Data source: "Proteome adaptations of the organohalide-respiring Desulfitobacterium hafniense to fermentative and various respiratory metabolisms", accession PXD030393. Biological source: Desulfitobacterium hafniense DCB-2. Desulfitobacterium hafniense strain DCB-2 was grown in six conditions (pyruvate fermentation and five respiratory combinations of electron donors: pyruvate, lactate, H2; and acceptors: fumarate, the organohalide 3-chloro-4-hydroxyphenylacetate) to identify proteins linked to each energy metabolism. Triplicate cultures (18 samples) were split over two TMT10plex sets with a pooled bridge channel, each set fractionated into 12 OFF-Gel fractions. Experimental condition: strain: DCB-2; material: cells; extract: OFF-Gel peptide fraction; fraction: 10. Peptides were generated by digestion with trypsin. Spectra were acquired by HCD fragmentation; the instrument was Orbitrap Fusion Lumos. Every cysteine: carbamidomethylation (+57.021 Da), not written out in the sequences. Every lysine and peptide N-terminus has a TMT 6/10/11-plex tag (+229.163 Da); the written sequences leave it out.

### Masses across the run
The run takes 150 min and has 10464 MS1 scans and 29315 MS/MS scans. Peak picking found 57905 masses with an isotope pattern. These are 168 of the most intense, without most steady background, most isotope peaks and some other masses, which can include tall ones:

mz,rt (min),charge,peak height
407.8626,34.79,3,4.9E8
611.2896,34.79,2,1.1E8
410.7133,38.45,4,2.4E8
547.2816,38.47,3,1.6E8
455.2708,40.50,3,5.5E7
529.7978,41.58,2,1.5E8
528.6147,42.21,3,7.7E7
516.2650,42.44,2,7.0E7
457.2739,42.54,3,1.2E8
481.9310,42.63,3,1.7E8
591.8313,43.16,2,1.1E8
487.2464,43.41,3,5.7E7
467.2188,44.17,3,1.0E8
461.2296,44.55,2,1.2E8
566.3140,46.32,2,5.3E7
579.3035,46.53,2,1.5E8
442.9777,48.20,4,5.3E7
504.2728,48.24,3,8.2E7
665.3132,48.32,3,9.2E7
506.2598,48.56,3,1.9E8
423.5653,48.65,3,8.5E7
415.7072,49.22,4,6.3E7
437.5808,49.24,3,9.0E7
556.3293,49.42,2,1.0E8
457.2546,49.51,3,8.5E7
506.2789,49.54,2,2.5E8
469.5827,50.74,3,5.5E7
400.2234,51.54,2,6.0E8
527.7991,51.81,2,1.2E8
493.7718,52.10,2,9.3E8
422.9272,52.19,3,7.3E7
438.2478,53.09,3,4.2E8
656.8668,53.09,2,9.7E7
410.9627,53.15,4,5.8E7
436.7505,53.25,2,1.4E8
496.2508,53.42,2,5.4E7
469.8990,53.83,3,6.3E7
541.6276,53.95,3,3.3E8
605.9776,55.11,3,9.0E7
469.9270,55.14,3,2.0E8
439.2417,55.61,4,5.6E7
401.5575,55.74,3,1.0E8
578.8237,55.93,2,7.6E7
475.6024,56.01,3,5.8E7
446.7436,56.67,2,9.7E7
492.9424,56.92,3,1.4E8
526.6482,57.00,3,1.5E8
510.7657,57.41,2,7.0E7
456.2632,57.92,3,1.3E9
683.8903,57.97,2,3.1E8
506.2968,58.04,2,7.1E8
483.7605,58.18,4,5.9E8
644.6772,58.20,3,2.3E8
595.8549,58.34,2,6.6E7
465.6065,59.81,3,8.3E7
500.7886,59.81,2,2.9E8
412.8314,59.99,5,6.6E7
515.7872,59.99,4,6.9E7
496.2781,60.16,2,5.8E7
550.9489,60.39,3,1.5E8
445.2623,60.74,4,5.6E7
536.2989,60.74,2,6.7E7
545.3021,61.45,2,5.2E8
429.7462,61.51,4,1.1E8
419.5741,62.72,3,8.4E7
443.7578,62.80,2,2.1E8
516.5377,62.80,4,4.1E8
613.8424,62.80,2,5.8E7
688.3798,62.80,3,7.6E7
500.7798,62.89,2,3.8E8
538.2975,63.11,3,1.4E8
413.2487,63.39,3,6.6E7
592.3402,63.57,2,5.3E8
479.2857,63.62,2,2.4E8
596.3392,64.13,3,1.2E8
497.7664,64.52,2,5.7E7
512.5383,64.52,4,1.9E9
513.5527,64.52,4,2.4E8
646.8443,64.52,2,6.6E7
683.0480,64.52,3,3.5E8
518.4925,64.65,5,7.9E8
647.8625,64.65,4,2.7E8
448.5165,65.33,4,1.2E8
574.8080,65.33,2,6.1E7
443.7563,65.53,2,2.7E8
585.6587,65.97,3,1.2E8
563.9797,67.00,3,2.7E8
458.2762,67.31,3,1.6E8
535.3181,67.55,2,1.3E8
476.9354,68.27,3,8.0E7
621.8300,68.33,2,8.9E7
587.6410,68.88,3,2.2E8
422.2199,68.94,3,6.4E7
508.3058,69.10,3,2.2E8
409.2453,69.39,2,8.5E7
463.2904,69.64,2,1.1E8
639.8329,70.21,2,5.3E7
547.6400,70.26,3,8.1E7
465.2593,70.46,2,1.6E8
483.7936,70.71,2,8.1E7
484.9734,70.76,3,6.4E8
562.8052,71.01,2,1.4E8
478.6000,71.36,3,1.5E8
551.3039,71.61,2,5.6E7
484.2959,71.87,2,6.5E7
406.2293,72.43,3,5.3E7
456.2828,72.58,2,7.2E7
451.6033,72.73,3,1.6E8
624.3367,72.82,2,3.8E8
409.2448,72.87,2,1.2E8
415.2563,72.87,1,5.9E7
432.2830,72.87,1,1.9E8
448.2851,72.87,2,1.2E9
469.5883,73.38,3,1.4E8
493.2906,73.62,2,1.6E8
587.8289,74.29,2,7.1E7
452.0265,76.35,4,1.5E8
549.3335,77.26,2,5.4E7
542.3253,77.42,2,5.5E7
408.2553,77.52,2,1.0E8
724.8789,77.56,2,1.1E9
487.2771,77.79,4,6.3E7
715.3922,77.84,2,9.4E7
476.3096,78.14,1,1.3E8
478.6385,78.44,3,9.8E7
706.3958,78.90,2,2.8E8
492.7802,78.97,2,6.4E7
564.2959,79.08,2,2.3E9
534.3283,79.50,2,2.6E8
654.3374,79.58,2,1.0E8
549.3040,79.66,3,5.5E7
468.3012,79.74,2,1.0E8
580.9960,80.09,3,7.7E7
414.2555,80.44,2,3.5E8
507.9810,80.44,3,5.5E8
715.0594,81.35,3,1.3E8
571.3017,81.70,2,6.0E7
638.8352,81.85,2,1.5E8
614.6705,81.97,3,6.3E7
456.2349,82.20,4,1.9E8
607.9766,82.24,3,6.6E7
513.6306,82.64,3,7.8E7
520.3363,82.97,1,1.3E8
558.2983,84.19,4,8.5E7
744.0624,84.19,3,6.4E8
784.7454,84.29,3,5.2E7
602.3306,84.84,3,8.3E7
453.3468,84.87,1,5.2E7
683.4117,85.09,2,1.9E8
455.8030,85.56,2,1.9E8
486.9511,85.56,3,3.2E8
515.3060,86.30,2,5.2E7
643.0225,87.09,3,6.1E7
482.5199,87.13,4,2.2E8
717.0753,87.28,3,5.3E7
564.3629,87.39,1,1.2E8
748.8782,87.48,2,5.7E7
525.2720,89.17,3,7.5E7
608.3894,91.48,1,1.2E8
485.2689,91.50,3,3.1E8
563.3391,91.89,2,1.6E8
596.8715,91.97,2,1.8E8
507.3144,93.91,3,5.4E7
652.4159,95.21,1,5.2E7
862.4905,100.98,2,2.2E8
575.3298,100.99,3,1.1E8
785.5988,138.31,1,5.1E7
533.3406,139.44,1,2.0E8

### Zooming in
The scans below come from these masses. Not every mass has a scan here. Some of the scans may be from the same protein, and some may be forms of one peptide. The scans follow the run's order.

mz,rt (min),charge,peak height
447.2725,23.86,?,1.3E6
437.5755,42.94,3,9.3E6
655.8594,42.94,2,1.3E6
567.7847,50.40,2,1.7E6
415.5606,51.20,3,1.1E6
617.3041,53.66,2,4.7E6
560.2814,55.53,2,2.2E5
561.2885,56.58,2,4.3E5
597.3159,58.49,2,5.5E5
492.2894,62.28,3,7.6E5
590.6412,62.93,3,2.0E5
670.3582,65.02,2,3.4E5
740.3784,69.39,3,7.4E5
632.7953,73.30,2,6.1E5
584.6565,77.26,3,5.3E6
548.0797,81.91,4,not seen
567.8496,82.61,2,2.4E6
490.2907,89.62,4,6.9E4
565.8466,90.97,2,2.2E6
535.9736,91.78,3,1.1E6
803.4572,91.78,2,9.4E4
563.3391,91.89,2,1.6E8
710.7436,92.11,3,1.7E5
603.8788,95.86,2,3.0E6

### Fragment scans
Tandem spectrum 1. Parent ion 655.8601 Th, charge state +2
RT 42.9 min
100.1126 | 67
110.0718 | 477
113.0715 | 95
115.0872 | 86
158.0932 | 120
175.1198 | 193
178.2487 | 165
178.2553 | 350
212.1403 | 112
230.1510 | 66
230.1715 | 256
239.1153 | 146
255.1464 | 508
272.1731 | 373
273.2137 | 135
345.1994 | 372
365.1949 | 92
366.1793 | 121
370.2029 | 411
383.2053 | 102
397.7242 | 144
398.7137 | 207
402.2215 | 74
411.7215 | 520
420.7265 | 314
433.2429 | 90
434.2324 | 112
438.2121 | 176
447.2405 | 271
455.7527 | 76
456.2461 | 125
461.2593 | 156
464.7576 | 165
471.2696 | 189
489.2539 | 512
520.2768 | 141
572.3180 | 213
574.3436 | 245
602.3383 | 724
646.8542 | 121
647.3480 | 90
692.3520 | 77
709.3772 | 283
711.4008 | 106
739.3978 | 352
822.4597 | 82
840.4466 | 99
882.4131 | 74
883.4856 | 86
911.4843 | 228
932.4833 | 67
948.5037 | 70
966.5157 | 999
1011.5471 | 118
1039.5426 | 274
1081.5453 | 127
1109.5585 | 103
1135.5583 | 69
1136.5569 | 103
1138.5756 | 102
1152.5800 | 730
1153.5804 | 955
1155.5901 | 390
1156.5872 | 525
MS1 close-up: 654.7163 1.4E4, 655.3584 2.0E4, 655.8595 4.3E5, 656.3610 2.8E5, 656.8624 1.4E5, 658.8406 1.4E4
Possible sequences: {"DGSIHTAQPR": "99%"}
Source protein: Transcriptional regulator, TetR family (Dhaf_1380, B8G2B8)
Marked peaks:
110.07 → imm. H
158.09 → y1-NH3
175.12 → y1
230.17 → tag ion
239.12 → int(HT)
255.15 → y2-NH3
272.17 → y2
345.20 → b1
370.20 → b5++
383.21 → y3-NH3
402.22 → b2
411.72 → b6-H2O++
420.73 → b6++
438.21 → int(HTAQ)
447.24 → b7-H2O++
456.25 → b7++
461.26 → a3
471.27 → y4
489.25 → b3
520.28 → b8++
572.32 → y5
574.34 → a4
602.34 → b4
646.85 → precursor-H2O++
647.35 → precursor-NH3++
692.35 → y6-NH3
709.38 → y6
711.40 → a5
739.40 → b5
822.46 → y7
840.45 → b6
883.49 → a7
911.48 → b7
948.50 → y9-H2O
966.52 → y9
1011.55 → a8
1039.54 → b8

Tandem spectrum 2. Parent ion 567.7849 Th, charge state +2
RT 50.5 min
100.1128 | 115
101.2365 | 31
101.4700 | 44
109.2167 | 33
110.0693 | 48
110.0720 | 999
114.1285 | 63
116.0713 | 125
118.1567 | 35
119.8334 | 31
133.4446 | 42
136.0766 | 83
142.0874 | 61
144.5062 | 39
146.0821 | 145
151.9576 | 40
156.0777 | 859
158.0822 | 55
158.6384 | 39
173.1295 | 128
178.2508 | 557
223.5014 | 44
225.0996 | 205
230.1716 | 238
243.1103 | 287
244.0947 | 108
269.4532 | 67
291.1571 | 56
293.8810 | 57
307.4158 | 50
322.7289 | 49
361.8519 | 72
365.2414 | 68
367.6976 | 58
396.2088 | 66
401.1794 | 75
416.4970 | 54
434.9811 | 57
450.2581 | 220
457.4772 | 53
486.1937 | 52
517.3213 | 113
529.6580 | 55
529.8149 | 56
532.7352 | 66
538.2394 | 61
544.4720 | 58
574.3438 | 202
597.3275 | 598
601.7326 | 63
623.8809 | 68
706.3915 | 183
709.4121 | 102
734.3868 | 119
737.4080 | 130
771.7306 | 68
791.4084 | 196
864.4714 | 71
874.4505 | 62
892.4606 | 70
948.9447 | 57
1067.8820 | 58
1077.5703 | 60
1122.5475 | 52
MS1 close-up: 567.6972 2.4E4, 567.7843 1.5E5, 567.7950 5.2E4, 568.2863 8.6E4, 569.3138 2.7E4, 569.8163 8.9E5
Possible sequences: {"YGFHGTSH": "98%"}
Source protein: Acetate kinase (ackA, B8FRT2)
Marked peaks:
110.07 → imm. H
136.08 → imm. Y
156.08 → y1
225.10 → y2-H2O
230.17 → tag ion
243.11 → y2
365.24 → a1
367.70 → b4++
396.21 → b5++
401.18 → y4
450.26 → b2
538.24 → y5
597.33 → b3
706.39 → a4
734.39 → b4
791.41 → b5
874.45 → b6-H2O
892.46 → b6

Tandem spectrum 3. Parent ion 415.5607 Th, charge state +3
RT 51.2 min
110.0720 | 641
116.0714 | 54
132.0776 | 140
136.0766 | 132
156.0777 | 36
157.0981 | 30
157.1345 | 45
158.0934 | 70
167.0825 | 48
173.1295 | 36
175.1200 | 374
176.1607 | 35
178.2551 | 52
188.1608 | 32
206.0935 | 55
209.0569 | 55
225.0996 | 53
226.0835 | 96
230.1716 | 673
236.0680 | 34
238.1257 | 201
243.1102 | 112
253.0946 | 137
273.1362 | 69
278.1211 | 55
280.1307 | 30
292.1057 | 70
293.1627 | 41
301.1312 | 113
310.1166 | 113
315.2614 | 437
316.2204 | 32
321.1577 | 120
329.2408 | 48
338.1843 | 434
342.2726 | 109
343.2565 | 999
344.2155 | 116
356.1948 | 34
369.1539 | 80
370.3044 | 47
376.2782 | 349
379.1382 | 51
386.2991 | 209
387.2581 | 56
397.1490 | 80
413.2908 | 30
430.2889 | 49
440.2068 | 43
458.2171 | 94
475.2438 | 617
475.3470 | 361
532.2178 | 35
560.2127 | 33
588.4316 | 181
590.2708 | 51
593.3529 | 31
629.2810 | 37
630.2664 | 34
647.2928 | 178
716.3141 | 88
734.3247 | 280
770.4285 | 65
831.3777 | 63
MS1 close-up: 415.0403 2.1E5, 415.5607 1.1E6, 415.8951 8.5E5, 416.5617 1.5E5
Possible sequences: {"IAPSGDHYR": "99%"}
Source protein: Deoxyguanosinetriphosphate triphosphohydrolase (Dhaf_4219, B8FTY4)
Marked peaks:
110.07 → imm. H
136.08 → imm. Y
158.09 → y1-NH3
175.12 → y1
225.10 → int(DH-CO)
230.17 → tag ion
238.13 → y3++
253.09 → int(DH)
273.14 → int(HY-CO)
301.13 → int(HY)
310.12 → int(GDH)
315.26 → a1
321.16 → y2-NH3
338.18 → y2
343.26 → b1
386.30 → a2
397.15 → int(SGDH)
458.22 → y3-NH3
475.24 → y3
590.27 → y4
629.28 → y5-H2O
630.27 → y5-NH3
647.29 → y5
716.31 → y6-H2O
734.32 → y6
770.43 → b6
831.38 → y7

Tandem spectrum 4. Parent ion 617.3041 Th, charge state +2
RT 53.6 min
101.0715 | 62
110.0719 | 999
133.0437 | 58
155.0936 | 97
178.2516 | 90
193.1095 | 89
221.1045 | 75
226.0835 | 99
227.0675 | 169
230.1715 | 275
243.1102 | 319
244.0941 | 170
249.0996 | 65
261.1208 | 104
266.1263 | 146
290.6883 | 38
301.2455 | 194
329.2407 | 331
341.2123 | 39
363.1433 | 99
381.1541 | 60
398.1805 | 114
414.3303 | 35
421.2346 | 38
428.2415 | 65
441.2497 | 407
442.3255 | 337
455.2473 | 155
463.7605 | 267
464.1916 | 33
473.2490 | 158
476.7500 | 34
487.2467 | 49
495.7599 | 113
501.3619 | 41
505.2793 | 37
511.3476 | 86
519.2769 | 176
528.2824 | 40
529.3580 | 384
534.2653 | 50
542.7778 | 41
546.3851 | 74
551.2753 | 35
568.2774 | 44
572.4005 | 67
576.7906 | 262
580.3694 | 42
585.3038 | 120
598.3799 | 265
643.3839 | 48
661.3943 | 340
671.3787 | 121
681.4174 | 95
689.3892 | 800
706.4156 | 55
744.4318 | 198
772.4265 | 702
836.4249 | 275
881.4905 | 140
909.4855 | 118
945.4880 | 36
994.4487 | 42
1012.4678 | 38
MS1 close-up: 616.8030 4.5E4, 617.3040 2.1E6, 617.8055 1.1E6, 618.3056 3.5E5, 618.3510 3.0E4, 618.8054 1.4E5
Possible sequences: {"VLSCM[Oxidation]HQN": "99%"}
Source protein: ATP-dependent RNA helicase CshA (Dhaf_3118, B8G080)
Marked peaks:
101.07 → imm. Q
110.07 → imm. H
133.04 → imm. C(cam)
230.17 → tag ion
243.11 → y2-H2O
244.09 → y2-NH3
261.12 → y2
266.13 → int(HQ)
301.25 → a1
329.24 → b1
381.15 → y3-NH3
398.18 → y3
414.33 → a2
442.33 → b2
487.25 → b6++
501.36 → a3
511.35 → b3-H2O
529.36 → b3
551.28 → b7++
585.30 → precursor-CH4SO++
661.39 → a4
671.38 → b4-H2O
689.39 → b4
772.43 → b5-CH4SO
836.42 → b5
909.49 → b6-CH4SO

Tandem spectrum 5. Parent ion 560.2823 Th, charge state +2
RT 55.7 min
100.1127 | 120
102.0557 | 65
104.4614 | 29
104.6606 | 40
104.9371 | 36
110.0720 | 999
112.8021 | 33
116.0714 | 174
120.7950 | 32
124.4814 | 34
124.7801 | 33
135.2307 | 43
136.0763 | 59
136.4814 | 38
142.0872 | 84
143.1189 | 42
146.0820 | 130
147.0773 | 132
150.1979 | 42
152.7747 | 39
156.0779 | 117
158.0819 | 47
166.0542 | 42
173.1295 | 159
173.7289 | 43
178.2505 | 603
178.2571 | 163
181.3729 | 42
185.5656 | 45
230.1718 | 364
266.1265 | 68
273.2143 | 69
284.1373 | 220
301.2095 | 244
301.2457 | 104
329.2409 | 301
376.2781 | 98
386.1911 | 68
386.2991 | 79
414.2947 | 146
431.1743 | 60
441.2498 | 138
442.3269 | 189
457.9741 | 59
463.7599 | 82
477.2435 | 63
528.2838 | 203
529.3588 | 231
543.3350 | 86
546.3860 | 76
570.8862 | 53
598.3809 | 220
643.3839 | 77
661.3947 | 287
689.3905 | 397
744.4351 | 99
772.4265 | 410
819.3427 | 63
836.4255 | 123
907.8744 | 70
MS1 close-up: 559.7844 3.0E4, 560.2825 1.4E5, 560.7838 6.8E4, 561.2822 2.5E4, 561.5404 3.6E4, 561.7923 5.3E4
Compared with scan 4, this peptide measures about 114.04 Da lighter. Recurring here: that scan's b1, b2, b3, b4 and b5. Shifted by that mass: scan 4's y2 to 147.08 (y1 here), y3 to 284.14 (y2 here).
Possible sequences: {"VLSCM[Oxidation]HQ": "99%"}
Source protein: ATP-dependent RNA helicase CshA (Dhaf_3118, B8G080)
Marked peaks:
110.07 → imm. H
147.08 → y1
230.17 → tag ion
266.13 → y2-H2O
284.14 → y2
301.25 → a1
329.24 → b1
431.17 → y3
442.33 → b2
528.28 → precursor-CH4SO++
529.36 → b3
661.39 → a4
689.39 → b4
772.43 → b5-CH4SO
836.43 → b5

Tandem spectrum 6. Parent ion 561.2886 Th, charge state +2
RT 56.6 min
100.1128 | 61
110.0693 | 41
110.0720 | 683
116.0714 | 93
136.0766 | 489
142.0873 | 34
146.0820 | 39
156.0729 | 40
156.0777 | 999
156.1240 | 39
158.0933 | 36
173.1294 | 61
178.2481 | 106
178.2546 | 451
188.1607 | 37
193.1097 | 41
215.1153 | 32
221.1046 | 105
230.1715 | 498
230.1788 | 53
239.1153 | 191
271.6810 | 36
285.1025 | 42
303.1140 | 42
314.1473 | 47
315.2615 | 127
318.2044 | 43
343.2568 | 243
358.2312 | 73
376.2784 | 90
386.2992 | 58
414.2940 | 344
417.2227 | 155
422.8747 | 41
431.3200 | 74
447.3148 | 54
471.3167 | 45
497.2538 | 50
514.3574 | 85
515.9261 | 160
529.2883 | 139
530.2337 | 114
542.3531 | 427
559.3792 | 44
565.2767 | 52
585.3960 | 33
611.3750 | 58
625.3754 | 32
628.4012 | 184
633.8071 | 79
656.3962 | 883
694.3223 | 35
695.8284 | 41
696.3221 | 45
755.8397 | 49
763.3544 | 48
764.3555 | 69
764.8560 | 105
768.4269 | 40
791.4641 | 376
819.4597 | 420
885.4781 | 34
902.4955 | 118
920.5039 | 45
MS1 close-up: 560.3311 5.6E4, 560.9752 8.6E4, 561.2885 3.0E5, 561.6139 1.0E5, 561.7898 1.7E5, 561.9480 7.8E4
Possible sequences: {"LAQNYM[Oxidation]H": "99%"}
Source protein: ATP-dependent RNA helicase CshA (Dhaf_3118, B8G080)
Marked peaks:
110.07 → imm. H
136.08 → imm. Y
156.08 → y1
230.17 → tag ion
239.12 → y2-CH4SO
285.10 → y2-H2O
303.11 → y2
314.15 → int(AQN)
315.26 → a1
343.26 → b1
386.30 → a2
414.29 → b2
514.36 → a3
529.29 → precursor-CH4SO++
542.35 → b3
628.40 → a4
656.40 → b4
791.46 → a5
819.46 → b5
902.50 → b6-CH4SO

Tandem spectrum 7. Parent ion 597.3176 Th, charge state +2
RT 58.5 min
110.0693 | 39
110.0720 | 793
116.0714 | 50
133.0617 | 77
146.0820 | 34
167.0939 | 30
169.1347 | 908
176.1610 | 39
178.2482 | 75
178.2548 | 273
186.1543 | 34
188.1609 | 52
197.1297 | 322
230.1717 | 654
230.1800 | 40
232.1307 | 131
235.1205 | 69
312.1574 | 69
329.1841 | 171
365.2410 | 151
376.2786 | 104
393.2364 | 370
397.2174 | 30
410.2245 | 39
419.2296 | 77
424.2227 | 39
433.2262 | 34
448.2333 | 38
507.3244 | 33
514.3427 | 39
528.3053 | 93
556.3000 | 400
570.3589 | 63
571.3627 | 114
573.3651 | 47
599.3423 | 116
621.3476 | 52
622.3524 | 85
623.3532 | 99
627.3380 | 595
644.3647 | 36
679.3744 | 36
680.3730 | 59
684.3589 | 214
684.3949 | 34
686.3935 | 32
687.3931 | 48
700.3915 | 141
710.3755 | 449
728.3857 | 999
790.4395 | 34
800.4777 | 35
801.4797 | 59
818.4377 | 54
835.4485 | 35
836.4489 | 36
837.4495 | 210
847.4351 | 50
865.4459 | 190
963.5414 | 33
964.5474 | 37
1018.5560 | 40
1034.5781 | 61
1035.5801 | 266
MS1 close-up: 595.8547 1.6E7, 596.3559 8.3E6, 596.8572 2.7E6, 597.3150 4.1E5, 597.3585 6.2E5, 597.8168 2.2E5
Possible sequences: {"YYATHPVN": "99%"}
Source protein: Alanine--glyoxylate transaminase (Dhaf_4850, B8G0A9)
Marked peaks:
110.07 → imm. H
133.06 → y1
169.13 → int(PV-CO)
197.13 → int(PV)
230.17 → tag ion
232.13 → y2
235.12 → int(HP)
312.16 → y3-NH3
329.18 → y3
365.24 → a1
393.24 → b1
424.22 → b5-H2O++
433.23 → b5++
448.23 → y4-H2O
528.31 → a2
556.30 → b2
599.34 → a3
627.34 → b3
700.39 → a4
710.38 → b4-H2O
728.39 → b4
837.45 → a5
847.44 → b5-H2O
865.45 → b5

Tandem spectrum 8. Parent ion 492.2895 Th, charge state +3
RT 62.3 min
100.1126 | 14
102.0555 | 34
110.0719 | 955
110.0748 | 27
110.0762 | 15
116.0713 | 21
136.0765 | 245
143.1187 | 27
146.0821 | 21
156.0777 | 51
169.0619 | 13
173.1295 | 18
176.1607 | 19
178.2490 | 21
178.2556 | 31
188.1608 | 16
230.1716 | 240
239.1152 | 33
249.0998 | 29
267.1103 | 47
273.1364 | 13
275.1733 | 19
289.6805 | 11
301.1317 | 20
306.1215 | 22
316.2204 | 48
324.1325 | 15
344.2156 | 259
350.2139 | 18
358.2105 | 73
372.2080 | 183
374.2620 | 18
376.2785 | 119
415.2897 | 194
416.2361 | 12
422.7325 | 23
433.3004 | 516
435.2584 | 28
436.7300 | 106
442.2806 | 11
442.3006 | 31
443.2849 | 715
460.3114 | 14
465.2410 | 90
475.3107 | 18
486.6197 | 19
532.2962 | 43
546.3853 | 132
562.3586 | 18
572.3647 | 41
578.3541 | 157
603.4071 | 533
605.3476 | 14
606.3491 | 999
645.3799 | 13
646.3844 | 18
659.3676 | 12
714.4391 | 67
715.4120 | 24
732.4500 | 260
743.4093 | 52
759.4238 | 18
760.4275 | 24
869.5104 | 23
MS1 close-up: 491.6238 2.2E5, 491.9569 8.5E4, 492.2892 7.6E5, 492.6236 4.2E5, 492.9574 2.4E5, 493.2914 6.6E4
Possible sequences: {"NVYHEGLGK": "99%"}
Source protein: Alanine--glyoxylate transaminase (Dhaf_4850, B8G0A9)
Marked peaks:
102.06 → imm. E
110.07 → imm. H
136.08 → imm. Y
230.17 → tag ion
239.12 → int(HE-CO)
249.10 → int(HE-H2O)
267.11 → int(HE)
273.14 → int(YH-CO)
301.13 → int(YH)
306.12 → int(HEG-H2O)
316.22 → a1
324.13 → int(HEG)
344.22 → b1
372.21 → b4++
376.28 → y1
415.29 → a2
433.30 → y2
435.26 → y6++
436.73 → b5++
443.28 → b2
465.24 → b6++
546.39 → y3
578.35 → a3
603.41 → y4
606.35 → b3
714.44 → y5-H2O
715.41 → a4
732.45 → y5
743.41 → b4
869.51 → y6

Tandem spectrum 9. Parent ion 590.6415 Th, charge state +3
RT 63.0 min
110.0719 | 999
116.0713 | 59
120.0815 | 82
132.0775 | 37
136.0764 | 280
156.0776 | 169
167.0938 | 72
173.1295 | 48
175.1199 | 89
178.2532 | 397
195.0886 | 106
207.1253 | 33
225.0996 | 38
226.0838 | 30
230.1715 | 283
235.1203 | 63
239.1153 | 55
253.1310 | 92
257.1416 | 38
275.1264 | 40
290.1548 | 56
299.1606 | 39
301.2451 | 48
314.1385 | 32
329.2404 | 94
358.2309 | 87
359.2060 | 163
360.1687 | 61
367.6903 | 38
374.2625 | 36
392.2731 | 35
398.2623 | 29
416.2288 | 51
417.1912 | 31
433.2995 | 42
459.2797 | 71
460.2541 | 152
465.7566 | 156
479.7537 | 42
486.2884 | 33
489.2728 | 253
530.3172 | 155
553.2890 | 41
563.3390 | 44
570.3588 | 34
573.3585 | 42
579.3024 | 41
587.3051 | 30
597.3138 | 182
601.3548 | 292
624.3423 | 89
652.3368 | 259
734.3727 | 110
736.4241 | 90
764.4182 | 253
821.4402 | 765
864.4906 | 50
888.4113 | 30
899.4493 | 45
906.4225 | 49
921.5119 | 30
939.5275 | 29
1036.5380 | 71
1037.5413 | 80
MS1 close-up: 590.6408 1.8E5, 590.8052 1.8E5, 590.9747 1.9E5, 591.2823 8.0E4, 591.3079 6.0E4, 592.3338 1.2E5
Possible sequences: {"VCYIVGN[Deamidated]HHTPSR": "99%"}
Source protein: Metal dependent phosphohydrolase (Dhaf_1260, B8G1A2)
Marked peaks:
110.07 → imm. H
136.08 → imm. Y
175.12 → y1
230.17 → tag ion
239.12 → int(HT)
275.13 → int(HH)
290.15 → y5-H2O++
299.16 → y5++
301.25 → a1
329.24 → b1
359.21 → y3
367.69 → y6++
460.25 → y4
489.27 → b2
579.30 → y5-H2O
587.31 → b8++
597.31 → y5
624.34 → a3
652.34 → b3
734.37 → y6
864.49 → b5
888.41 → y8-H2O
906.42 → y8
921.51 → b6
1036.54 → b7
1037.54 → b7 13C

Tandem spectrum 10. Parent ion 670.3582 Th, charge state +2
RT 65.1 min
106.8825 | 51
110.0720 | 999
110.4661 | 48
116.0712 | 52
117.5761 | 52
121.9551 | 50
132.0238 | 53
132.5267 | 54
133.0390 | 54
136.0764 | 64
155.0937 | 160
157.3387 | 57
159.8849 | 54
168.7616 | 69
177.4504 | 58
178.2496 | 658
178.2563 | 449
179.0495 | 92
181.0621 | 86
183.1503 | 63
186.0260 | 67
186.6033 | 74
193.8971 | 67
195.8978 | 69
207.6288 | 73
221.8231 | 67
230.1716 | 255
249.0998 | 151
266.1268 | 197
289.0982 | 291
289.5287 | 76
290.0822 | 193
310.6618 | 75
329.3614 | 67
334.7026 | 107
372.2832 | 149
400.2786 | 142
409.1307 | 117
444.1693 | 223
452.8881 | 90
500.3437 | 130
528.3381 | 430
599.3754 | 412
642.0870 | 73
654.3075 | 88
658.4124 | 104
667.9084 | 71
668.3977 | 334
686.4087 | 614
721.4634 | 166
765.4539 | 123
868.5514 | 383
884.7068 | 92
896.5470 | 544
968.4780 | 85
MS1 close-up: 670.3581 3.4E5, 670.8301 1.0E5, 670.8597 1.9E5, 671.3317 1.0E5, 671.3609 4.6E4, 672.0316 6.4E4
Possible sequences: {"GLQASPIHQC": "99%"}
Source protein: Carbamoyl phosphate synthase large chain (carB, B8G1G9)
Marked peaks:
110.07 → imm. H
179.05 → y1
230.17 → tag ion
266.13 → int(HQ)
289.10 → y2-H2O
290.08 → y2-NH3
372.28 → a2
400.28 → b2
444.17 → y3
500.34 → a3
528.34 → b3
599.38 → b4
654.31 → y5
658.41 → a5
668.40 → b5-H2O
686.41 → b5
765.45 → b6-H2O
868.55 → a7
896.55 → b7

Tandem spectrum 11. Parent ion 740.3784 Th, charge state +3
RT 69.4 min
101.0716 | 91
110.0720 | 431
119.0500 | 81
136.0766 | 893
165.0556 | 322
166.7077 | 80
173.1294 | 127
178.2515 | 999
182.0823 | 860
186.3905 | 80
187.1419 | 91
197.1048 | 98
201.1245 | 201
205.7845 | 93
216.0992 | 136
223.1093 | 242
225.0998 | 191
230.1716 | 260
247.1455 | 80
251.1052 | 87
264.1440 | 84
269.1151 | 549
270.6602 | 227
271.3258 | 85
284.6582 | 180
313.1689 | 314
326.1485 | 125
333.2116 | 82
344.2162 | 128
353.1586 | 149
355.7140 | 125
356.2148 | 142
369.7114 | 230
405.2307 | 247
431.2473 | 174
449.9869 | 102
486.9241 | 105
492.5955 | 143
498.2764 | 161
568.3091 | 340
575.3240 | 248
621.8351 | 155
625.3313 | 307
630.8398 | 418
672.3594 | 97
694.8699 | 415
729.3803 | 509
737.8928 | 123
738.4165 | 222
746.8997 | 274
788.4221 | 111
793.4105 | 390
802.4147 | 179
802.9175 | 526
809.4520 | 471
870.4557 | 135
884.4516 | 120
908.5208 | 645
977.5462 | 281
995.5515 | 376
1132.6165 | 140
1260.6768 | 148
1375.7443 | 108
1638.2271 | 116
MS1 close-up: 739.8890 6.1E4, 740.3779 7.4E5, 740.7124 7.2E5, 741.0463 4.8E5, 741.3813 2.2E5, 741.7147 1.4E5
Possible sequences: {"NSHGLAVSHQQSQYALSY": "99%"}
Source protein: Peptidase U62 modulator of DNA gyrase (Dhaf_4087, B8FT80)
Marked peaks:
101.07 → imm. Q
110.07 → imm. H
136.08 → imm. Y
173.13 → int(LS-CO)
182.08 → y1
197.10 → int(SH-CO)
201.12 → int(LS)
216.10 → int(QS)
225.10 → int(SH)
230.17 → tag ion
251.11 → y2-H2O
269.12 → y2
284.66 → b3++
313.17 → b4++
344.22 → b1
353.16 → int(SHQ)
369.71 → b5++
405.23 → b6++
431.25 → b2
498.28 → b8++
568.31 → b3
621.84 → b10-H2O++
625.33 → b4
630.84 → b10++
694.87 → b11++
729.38 → b12-H2O++
738.42 → b5
793.41 → b13-H2O++
802.41 → b13++
809.45 → b6
908.52 → b7
977.55 → b8-H2O
995.55 → b8
1132.62 → b9
1260.68 → b10

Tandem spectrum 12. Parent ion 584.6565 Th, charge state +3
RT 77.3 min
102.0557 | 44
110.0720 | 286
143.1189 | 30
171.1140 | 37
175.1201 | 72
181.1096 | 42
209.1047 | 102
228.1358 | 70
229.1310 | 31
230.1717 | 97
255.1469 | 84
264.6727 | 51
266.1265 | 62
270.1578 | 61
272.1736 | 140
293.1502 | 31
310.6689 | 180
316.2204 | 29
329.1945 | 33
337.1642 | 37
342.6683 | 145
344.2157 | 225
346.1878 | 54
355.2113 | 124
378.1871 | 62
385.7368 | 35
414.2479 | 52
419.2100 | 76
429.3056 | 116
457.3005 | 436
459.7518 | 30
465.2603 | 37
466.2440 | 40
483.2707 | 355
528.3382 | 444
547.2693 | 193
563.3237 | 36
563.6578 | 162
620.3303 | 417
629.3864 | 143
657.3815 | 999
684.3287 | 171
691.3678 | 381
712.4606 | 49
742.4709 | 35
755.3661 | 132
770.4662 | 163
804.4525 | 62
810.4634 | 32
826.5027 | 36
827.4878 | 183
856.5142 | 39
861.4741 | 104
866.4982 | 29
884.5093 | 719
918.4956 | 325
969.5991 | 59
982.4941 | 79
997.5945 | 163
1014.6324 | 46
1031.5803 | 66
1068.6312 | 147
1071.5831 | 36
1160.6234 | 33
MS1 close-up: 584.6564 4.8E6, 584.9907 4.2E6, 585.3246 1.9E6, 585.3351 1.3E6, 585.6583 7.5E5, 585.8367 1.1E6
Possible sequences: {"NIAELGGLAHQM[Oxidation]PR": "99%"}
Source protein: Proton-translocating NADH-quinone oxidoreductase, chain M (Dhaf_3742, B8FRJ8)
Marked peaks:
102.06 → imm. E
110.07 → imm. H
143.12 → int(LG-CO)
171.11 → int(LG)
175.12 → y1
181.11 → int(AH-CO)
209.10 → int(AH)
228.14 → int(LGG)
230.17 → tag ion
255.15 → y2-NH3
266.13 → int(HQ)
272.17 → y2
310.67 → y5-CH4SO++
316.22 → a1
337.16 → int(AHQ)
342.67 → y5++
344.22 → b1
346.19 → y6-CH4SO++
355.21 → y3-CH4SO
378.19 → y6++
419.21 → y3
429.31 → a2
457.30 → b2
483.27 → y4-CH4SO
528.34 → b3
547.27 → y4
563.32 → precursor-CH4SO+++
620.33 → y5-CH4SO
629.39 → a4
657.38 → b4
684.33 → y5
691.37 → y6-CH4SO
742.47 → a5
755.37 → y6
770.47 → b5
804.45 → y7-CH4SO
810.46 → b6-NH3
827.49 → b6
856.51 → a7
861.47 → y8-CH4SO
866.50 → b7-H2O
884.51 → b7
918.50 → y9-CH4SO
969.60 → a8
982.49 → y9
997.59 → b8
1031.58 → y10-CH4SO
1068.63 → b9
1160.62 → y11-CH4SO

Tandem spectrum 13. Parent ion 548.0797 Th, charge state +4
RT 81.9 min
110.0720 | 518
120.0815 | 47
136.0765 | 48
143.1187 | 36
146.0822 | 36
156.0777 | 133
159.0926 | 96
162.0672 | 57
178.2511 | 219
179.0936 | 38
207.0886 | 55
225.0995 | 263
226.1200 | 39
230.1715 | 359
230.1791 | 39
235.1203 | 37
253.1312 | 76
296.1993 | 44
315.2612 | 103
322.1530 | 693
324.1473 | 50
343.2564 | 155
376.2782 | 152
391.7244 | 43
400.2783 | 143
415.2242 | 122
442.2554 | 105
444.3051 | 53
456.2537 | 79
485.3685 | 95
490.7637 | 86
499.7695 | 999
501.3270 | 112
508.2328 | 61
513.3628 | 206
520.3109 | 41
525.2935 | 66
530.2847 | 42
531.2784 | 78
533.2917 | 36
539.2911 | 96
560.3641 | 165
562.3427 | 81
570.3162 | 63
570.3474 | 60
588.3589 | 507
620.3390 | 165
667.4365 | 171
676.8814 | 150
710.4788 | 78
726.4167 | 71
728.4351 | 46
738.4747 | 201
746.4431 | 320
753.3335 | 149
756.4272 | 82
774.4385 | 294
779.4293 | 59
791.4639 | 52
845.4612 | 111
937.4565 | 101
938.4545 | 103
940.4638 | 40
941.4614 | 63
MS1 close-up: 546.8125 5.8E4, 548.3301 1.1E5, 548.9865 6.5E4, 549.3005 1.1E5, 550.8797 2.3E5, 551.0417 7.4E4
Possible sequences: {"IGLPGAVLTHRPADGEK": "99%"}
Source protein: Acetate kinase (ackA, B8FRT2)
Marked peaks:
110.07 → imm. H
226.12 → int(PGA)
230.17 → tag ion
315.26 → a1
343.26 → b1
376.28 → y1
400.28 → b2
485.37 → a3
513.36 → b3
562.34 → y3
620.34 → y9++
667.44 → b5
676.88 → y10++
710.48 → a6
726.42 → y11++
738.47 → b6
845.46 → y6

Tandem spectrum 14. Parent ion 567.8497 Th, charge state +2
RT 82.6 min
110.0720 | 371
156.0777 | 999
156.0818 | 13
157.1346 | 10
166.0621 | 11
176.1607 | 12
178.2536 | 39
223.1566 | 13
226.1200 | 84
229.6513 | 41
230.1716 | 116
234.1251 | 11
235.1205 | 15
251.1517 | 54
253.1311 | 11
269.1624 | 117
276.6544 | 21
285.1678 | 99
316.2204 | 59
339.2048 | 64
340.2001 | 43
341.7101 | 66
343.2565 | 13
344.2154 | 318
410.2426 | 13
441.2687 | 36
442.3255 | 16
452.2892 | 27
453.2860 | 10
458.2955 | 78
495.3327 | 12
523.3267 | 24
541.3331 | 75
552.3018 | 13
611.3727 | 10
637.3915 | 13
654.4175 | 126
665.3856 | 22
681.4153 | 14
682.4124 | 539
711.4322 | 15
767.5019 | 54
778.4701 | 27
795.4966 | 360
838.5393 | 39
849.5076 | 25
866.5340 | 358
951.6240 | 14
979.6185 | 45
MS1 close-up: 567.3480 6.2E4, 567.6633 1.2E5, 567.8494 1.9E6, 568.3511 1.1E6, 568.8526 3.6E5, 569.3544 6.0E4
Possible sequences: {"NPQLLALH": "99%"}
Source protein: Transcriptional regulator, TetR family (Dhaf_1380, B8G2B8)
Marked peaks:
110.07 → imm. H
156.08 → y1
226.12 → int(PQ)
230.17 → tag ion
251.15 → y2-H2O
269.16 → y2
316.22 → a1
339.20 → y6-NH3++
340.20 → y3
344.22 → b1
441.27 → b2
452.29 → int(PQLL)
453.29 → y4
523.33 → int(PQLLA)
541.33 → a3
552.30 → b3-NH3
654.42 → a4
665.39 → b4-NH3
682.41 → b4
767.50 → a5
778.47 → b5-NH3
795.50 → b5
838.54 → a6
849.51 → b6-NH3
866.53 → b6
951.62 → a7
979.62 → b7

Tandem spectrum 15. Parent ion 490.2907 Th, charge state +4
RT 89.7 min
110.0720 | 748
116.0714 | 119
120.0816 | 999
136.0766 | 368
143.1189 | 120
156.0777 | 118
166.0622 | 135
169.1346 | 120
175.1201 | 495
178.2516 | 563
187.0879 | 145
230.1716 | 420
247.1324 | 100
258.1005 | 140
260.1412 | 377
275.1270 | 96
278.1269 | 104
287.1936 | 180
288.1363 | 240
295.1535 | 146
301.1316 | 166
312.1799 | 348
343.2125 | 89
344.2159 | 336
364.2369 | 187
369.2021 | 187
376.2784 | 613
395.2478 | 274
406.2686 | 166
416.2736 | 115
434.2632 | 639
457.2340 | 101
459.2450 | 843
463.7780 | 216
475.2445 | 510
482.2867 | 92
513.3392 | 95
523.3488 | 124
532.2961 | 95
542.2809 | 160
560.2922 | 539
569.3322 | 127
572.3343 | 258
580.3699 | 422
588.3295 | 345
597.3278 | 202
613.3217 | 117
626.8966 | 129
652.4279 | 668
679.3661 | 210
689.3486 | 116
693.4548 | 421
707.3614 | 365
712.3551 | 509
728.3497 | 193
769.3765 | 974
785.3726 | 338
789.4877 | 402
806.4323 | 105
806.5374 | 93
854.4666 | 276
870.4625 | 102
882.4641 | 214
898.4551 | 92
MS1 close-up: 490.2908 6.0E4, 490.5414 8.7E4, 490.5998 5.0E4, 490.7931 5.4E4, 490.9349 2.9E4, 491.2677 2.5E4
Possible sequences: {"NDTFVILHHYIK": "99%"}
Source protein: Addiction module toxin RelE (Dhaf_1441, B8FNX0)
Marked peaks:
110.07 → imm. H
120.08 → imm. F
136.08 → imm. Y
230.17 → tag ion
344.22 → b1
364.24 → int(ILH)
376.28 → y1
395.25 → y4++
459.25 → b2
463.78 → y5++
532.30 → a3
542.28 → b3-H2O
560.29 → b3
652.43 → y3
679.37 → a4
689.35 → b4-H2O
707.36 → b4
789.49 → y4
806.43 → b5

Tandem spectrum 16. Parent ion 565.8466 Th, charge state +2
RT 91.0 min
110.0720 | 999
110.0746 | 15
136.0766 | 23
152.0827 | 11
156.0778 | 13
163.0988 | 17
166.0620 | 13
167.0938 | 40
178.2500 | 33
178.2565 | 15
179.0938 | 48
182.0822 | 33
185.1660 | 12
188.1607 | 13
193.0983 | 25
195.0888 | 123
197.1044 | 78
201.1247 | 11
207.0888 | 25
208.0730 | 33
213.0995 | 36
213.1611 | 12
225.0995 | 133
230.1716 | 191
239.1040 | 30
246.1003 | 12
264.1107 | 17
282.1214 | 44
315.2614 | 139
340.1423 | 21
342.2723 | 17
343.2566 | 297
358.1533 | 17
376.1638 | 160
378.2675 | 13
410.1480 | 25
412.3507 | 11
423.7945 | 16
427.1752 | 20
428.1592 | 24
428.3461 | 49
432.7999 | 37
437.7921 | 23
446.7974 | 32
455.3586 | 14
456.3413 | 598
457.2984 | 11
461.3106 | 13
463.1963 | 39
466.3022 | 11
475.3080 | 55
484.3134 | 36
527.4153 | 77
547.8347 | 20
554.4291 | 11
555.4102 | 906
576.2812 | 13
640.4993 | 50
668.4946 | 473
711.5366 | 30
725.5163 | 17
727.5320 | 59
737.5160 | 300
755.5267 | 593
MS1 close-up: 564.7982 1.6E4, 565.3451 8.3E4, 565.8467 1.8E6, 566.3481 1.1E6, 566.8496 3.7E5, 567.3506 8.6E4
Possible sequences: {"ILVISHGY": "99%"}
Source protein: Alanine--glyoxylate transaminase (Dhaf_4850, B8G0A9)
Marked peaks:
110.07 → imm. H
136.08 → imm. Y
167.09 → int(HG-CO)
182.08 → y1
185.17 → int(LV-CO)
195.09 → int(HG)
197.10 → int(SH-CO)
201.12 → int(IS)
207.09 → int(SH-H2O)
213.16 → int(LV)
225.10 → int(SH)
230.17 → tag ion
239.10 → y2
264.11 → int(SHG-H2O)
282.12 → int(SHG)
315.26 → a1
343.26 → b1
358.15 → y3-H2O
376.16 → y3
428.35 → a2
437.79 → b6-H2O++
446.80 → b6++
456.34 → b2
463.20 → y4
466.30 → b7-H2O++
475.31 → b7++
527.42 → a3
555.41 → b3
576.28 → y5
640.50 → a4
668.49 → b4
727.53 → a5
737.52 → b5-H2O
755.53 → b5

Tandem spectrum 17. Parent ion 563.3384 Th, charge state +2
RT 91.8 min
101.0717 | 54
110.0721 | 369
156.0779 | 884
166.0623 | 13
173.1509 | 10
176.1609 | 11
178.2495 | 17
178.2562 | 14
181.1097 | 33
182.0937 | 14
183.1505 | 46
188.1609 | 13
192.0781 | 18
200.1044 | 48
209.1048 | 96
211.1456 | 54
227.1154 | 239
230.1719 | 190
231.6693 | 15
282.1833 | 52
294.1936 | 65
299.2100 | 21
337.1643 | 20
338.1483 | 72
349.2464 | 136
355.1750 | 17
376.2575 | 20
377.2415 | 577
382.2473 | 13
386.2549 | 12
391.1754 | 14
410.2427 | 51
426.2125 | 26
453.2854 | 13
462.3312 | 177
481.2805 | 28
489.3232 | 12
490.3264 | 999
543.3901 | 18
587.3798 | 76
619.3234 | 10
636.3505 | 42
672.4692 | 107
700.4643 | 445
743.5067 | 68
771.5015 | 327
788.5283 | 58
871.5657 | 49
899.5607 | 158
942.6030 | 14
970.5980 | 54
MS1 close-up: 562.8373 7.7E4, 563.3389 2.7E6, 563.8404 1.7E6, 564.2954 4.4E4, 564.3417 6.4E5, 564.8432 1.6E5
Possible sequences: {"FIPLAQAH": "99%"}
Source protein: Alanine--glyoxylate transaminase (Dhaf_4850, B8G0A9)
Marked peaks:
101.07 → imm. Q
110.07 → imm. H
156.08 → y1
183.15 → int(IP-CO)
200.10 → int(AQ)
209.10 → y2-H2O
211.15 → int(IP)
227.12 → y2
230.17 → tag ion
282.18 → int(PLA)
337.16 → y3-H2O
338.15 → y3-NH3
349.25 → a1
355.18 → y3
377.24 → b1
410.24 → int(PLAQ)
426.21 → y4
462.33 → a2
481.28 → int(PLAQA)
490.33 → b2
587.38 → b3
619.32 → y6-NH3
636.35 → y6
672.47 → a4
700.46 → b4
743.51 → a5
771.50 → b5
871.57 → a6
899.56 → b6
942.60 → a7
970.60 → b7

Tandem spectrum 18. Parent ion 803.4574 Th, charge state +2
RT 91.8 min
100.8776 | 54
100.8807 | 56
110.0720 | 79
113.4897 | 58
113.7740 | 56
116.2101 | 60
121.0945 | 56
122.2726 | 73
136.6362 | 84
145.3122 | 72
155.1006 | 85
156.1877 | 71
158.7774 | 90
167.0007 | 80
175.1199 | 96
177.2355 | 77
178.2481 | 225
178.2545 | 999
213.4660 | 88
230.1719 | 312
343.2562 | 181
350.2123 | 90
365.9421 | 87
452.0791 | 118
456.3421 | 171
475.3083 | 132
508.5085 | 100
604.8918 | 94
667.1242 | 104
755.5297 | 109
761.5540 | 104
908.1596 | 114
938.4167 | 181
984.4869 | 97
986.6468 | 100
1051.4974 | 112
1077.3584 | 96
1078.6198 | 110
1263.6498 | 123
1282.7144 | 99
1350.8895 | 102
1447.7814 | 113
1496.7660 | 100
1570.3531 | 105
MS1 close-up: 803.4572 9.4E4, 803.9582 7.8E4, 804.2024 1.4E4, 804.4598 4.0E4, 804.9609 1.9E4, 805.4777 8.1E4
Against scan 16, this peptide measures about 475.22 Da heavier. The peaks in common include that scan's b1, b2, b5 and b7++. Moved by the same mass: scan 16's y4 to 938.42 (y8 here), y5 to 1051.50 (y9 here).
Possible sequences: {"ILVISHGYFGDR": "99%"}
Source protein: Alanine--glyoxylate transaminase (Dhaf_4850, B8G0A9)
Marked peaks:
110.07 → imm. H
175.12 → y1
230.17 → tag ion
343.26 → b1
456.34 → b2
475.31 → b7++
755.53 → b5
938.42 → y8
1051.50 → y9
1263.65 → y11

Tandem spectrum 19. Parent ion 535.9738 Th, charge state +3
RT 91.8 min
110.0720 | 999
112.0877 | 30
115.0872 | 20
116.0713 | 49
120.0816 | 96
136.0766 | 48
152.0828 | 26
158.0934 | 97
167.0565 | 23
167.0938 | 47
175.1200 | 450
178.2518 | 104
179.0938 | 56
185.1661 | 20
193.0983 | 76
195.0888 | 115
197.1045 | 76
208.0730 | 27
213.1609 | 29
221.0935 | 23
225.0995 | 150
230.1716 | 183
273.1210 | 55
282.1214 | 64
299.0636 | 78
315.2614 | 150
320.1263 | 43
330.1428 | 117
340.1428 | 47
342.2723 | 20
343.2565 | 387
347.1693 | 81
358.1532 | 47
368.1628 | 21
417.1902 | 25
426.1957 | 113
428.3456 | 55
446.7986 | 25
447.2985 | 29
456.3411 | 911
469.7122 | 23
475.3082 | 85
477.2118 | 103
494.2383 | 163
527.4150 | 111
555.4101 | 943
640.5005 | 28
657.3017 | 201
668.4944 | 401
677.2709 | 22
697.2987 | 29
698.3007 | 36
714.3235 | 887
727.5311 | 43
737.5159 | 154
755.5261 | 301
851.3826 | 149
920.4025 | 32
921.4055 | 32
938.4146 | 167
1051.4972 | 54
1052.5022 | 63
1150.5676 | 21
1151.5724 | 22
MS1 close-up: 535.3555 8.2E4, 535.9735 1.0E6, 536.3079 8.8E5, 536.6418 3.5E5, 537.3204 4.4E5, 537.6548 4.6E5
The same neutral mass as scan 18, in a different charge state and at about the same time. The peaks in common include that scan's b1, b2, b5, b7++, y1, y8 and y9.
Possible sequences: {"ILVISHGYFGDR": "99%"}
Source protein: Alanine--glyoxylate transaminase (Dhaf_4850, B8G0A9)
Marked peaks:
110.07 → imm. H
112.09 → imm. R-NH3
120.08 → imm. F
136.08 → imm. Y
158.09 → y1-NH3
167.09 → int(HG-CO)
175.12 → y1
185.17 → int(LV-CO)
193.10 → int(GY-CO)
195.09 → int(HG)
197.10 → int(SH-CO)
213.16 → int(LV)
221.09 → int(GY)
225.10 → int(SH)
230.17 → tag ion
273.12 → y2-NH3
282.12 → int(SHG)
315.26 → a1
320.13 → int(FGD)
330.14 → y3-NH3
343.26 → b1
347.17 → y3
358.15 → int(HGY)
368.16 → int(GYF)
417.19 → y7-H2O++
426.20 → y7++
428.35 → a2
446.80 → b6++
456.34 → b2
469.71 → y8++
475.31 → b7++
477.21 → y4-NH3
494.24 → y4
527.42 → a3
555.41 → b3
640.50 → a4
657.30 → y5
668.49 → b4
697.30 → y6-NH3
714.32 → y6
727.53 → a5
737.52 → b5-H2O
755.53 → b5
851.38 → y7
920.40 → y8-H2O
921.41 → y8-H2O 13C
938.41 → y8
1051.50 → y9
1052.50 → y9 13C
1150.57 → y10
1151.57 → y10 13C

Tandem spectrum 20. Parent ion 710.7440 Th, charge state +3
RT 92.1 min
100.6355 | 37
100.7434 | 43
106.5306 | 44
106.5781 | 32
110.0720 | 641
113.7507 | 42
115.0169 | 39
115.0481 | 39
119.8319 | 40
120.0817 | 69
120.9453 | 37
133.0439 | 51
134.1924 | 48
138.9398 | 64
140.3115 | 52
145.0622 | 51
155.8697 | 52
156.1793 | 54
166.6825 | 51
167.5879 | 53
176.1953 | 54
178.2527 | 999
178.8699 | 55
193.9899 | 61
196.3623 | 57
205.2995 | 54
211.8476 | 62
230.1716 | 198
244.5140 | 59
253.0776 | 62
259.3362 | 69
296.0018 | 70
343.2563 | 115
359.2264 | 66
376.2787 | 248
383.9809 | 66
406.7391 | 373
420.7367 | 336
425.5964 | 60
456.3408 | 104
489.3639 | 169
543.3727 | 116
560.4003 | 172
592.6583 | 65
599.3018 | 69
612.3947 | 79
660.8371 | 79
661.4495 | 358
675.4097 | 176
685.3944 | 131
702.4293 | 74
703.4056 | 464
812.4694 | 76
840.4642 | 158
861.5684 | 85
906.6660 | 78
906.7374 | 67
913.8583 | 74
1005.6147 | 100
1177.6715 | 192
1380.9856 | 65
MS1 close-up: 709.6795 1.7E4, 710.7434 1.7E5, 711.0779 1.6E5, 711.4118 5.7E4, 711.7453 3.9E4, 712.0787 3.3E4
Possible sequences: {"LISCHLGN[Deamidated]GSSITAIK": "90%"}
Source protein: Acetate kinase (ackA, B8FRT2)
Marked peaks:
110.07 → imm. H
133.04 → imm. C(cam)
145.06 → int(GS)
230.17 → tag ion
343.26 → b1
376.28 → y1
420.74 → b5++
456.34 → b2
489.36 → y2
543.37 → b3
560.40 → y3
661.45 → y4
675.41 → a4
685.39 → b4-H2O
703.41 → b4
812.47 → a5
840.46 → b5
861.57 → y6
1005.61 → y8
1177.67 → y10

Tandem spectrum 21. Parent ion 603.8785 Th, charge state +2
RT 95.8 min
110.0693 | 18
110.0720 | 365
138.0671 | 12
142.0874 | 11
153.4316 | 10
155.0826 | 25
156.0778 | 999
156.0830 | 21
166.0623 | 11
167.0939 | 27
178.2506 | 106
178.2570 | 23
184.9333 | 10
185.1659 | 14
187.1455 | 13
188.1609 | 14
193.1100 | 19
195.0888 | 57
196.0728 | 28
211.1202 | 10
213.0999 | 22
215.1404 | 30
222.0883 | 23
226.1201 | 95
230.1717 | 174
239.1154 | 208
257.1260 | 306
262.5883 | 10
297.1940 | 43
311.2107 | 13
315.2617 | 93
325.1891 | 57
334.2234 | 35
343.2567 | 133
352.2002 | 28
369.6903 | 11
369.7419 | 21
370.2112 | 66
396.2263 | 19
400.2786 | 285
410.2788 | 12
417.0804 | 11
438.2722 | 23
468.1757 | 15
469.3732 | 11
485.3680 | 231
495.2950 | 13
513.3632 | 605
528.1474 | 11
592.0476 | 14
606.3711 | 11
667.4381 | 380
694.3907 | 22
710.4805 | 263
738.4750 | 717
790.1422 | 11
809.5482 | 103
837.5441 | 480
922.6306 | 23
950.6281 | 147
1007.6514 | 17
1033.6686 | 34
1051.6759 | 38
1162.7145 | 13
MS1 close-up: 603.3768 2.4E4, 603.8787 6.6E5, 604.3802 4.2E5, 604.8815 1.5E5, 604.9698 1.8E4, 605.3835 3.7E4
Against scan 13, this peptide measures about 982.55 Da lighter. The peaks in common include scan 13's b1, b2, b3, b5 and b6.
Possible sequences: {"IGLPGAVLTH": "99%"}
Source protein: Acetate kinase (ackA, B8FRT2)
Marked peaks:
110.07 → imm. H
138.07 → y1-H2O
155.08 → int(PG)
156.08 → y1
187.15 → int(LT-CO)
215.14 → int(LT)
226.12 → int(PGA)
230.17 → tag ion
239.12 → y2-H2O
257.13 → y2
315.26 → a1
325.19 → int(GLPG)
343.26 → b1
352.20 → y3-H2O
370.21 → y3
400.28 → b2
438.27 → int(PGAVL)
485.37 → a3
513.36 → b3
667.44 → b5
694.39 → y7
710.48 → a6
738.48 → b6
809.55 → a7
837.54 → b7
922.63 → a8
950.63 → b8
1033.67 → b9-H2O
1051.68 → b9

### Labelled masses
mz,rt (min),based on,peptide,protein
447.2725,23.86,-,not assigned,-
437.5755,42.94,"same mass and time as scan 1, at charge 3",DGSIHTAQPR,"Transcriptional regulator, TetR family (B8G2B8)"
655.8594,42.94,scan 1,DGSIHTAQPR,"Transcriptional regulator, TetR family (B8G2B8)"
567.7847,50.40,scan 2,YGFHGTSH,ackA
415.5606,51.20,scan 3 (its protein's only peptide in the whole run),IAPSGDHYR,Deoxyguanosinetriphosphate triphosphohydrolase (B8FTY4) (rests on one peptide)
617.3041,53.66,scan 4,VLSCM[Oxidation]HQN,ATP-dependent RNA helicase CshA (B8G080)
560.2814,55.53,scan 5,VLSCM[Oxidation]HQ,ATP-dependent RNA helicase CshA (B8G080)
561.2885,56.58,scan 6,LAQNYM[Oxidation]H,ATP-dependent RNA helicase CshA (B8G080)
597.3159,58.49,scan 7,YYATHPVN,Alanine--glyoxylate transaminase (B8G0A9)
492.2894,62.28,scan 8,NVYHEGLGK,Alanine--glyoxylate transaminase (B8G0A9)
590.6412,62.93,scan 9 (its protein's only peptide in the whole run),VCYIVGN[Deamidated]HHTPSR,Metal dependent phosphohydrolase (B8G1A2) (rests on one peptide)
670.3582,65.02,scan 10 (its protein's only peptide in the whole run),GLQASPIHQC,carB (rests on one peptide)
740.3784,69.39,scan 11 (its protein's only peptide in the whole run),NSHGLAVSHQQSQYALSY,Peptidase U62 modulator of DNA gyrase (B8FT80) (rests on one peptide)
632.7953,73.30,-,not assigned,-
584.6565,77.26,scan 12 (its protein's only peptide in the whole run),NIAELGGLAHQM[Oxidation]PR,"Proton-translocating NADH-quinone oxidoreductase, chain M (B8FRJ8) (rests on one peptide)"
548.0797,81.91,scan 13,IGLPGAVLTHRPADGEK,ackA
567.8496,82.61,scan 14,NPQLLALH,"Transcriptional regulator, TetR family (B8G2B8)"
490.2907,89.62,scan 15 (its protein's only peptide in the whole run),NDTFVILHHYIK,Addiction module toxin RelE (B8FNX0) (rests on one peptide)
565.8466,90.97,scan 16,ILVISHGY,Alanine--glyoxylate transaminase (B8G0A9)
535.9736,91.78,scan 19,ILVISHGYFGDR,Alanine--glyoxylate transaminase (B8G0A9)
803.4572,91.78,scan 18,ILVISHGYFGDR,Alanine--glyoxylate transaminase (B8G0A9)
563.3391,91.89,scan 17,FIPLAQAH,Alanine--glyoxylate transaminase (B8G0A9)
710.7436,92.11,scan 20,LISCHLGN[Deamidated]GSSITAIK,ackA
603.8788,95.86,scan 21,IGLPGAVLTH,ackA

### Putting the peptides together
- Scans 1 and 14: 2 peptides of Transcriptional regulator, TetR family (Dhaf_1380, B8G2B8). These scans cover residues 114-121 and 143-152 of its 214 residues.
- Scans 2, 13, 20 and 21: 4 peptides of Acetate kinase (ackA, B8FRT2). These scans cover residues 34-50, 177-184 and 204-219 of its 399 residues.
- Scans 4, 5 and 6: 3 peptides of ATP-dependent RNA helicase CshA (Dhaf_3118, B8G080). These scans cover residues 198-204 and 508-515 of its 530 residues.
- Scans 7, 8, 16, 17, 18 and 19: 5 peptides of Alanine--glyoxylate transaminase (Dhaf_4850, B8G0A9). These scans cover residues 81-100, 243-250 and 382-390 of its 390 residues.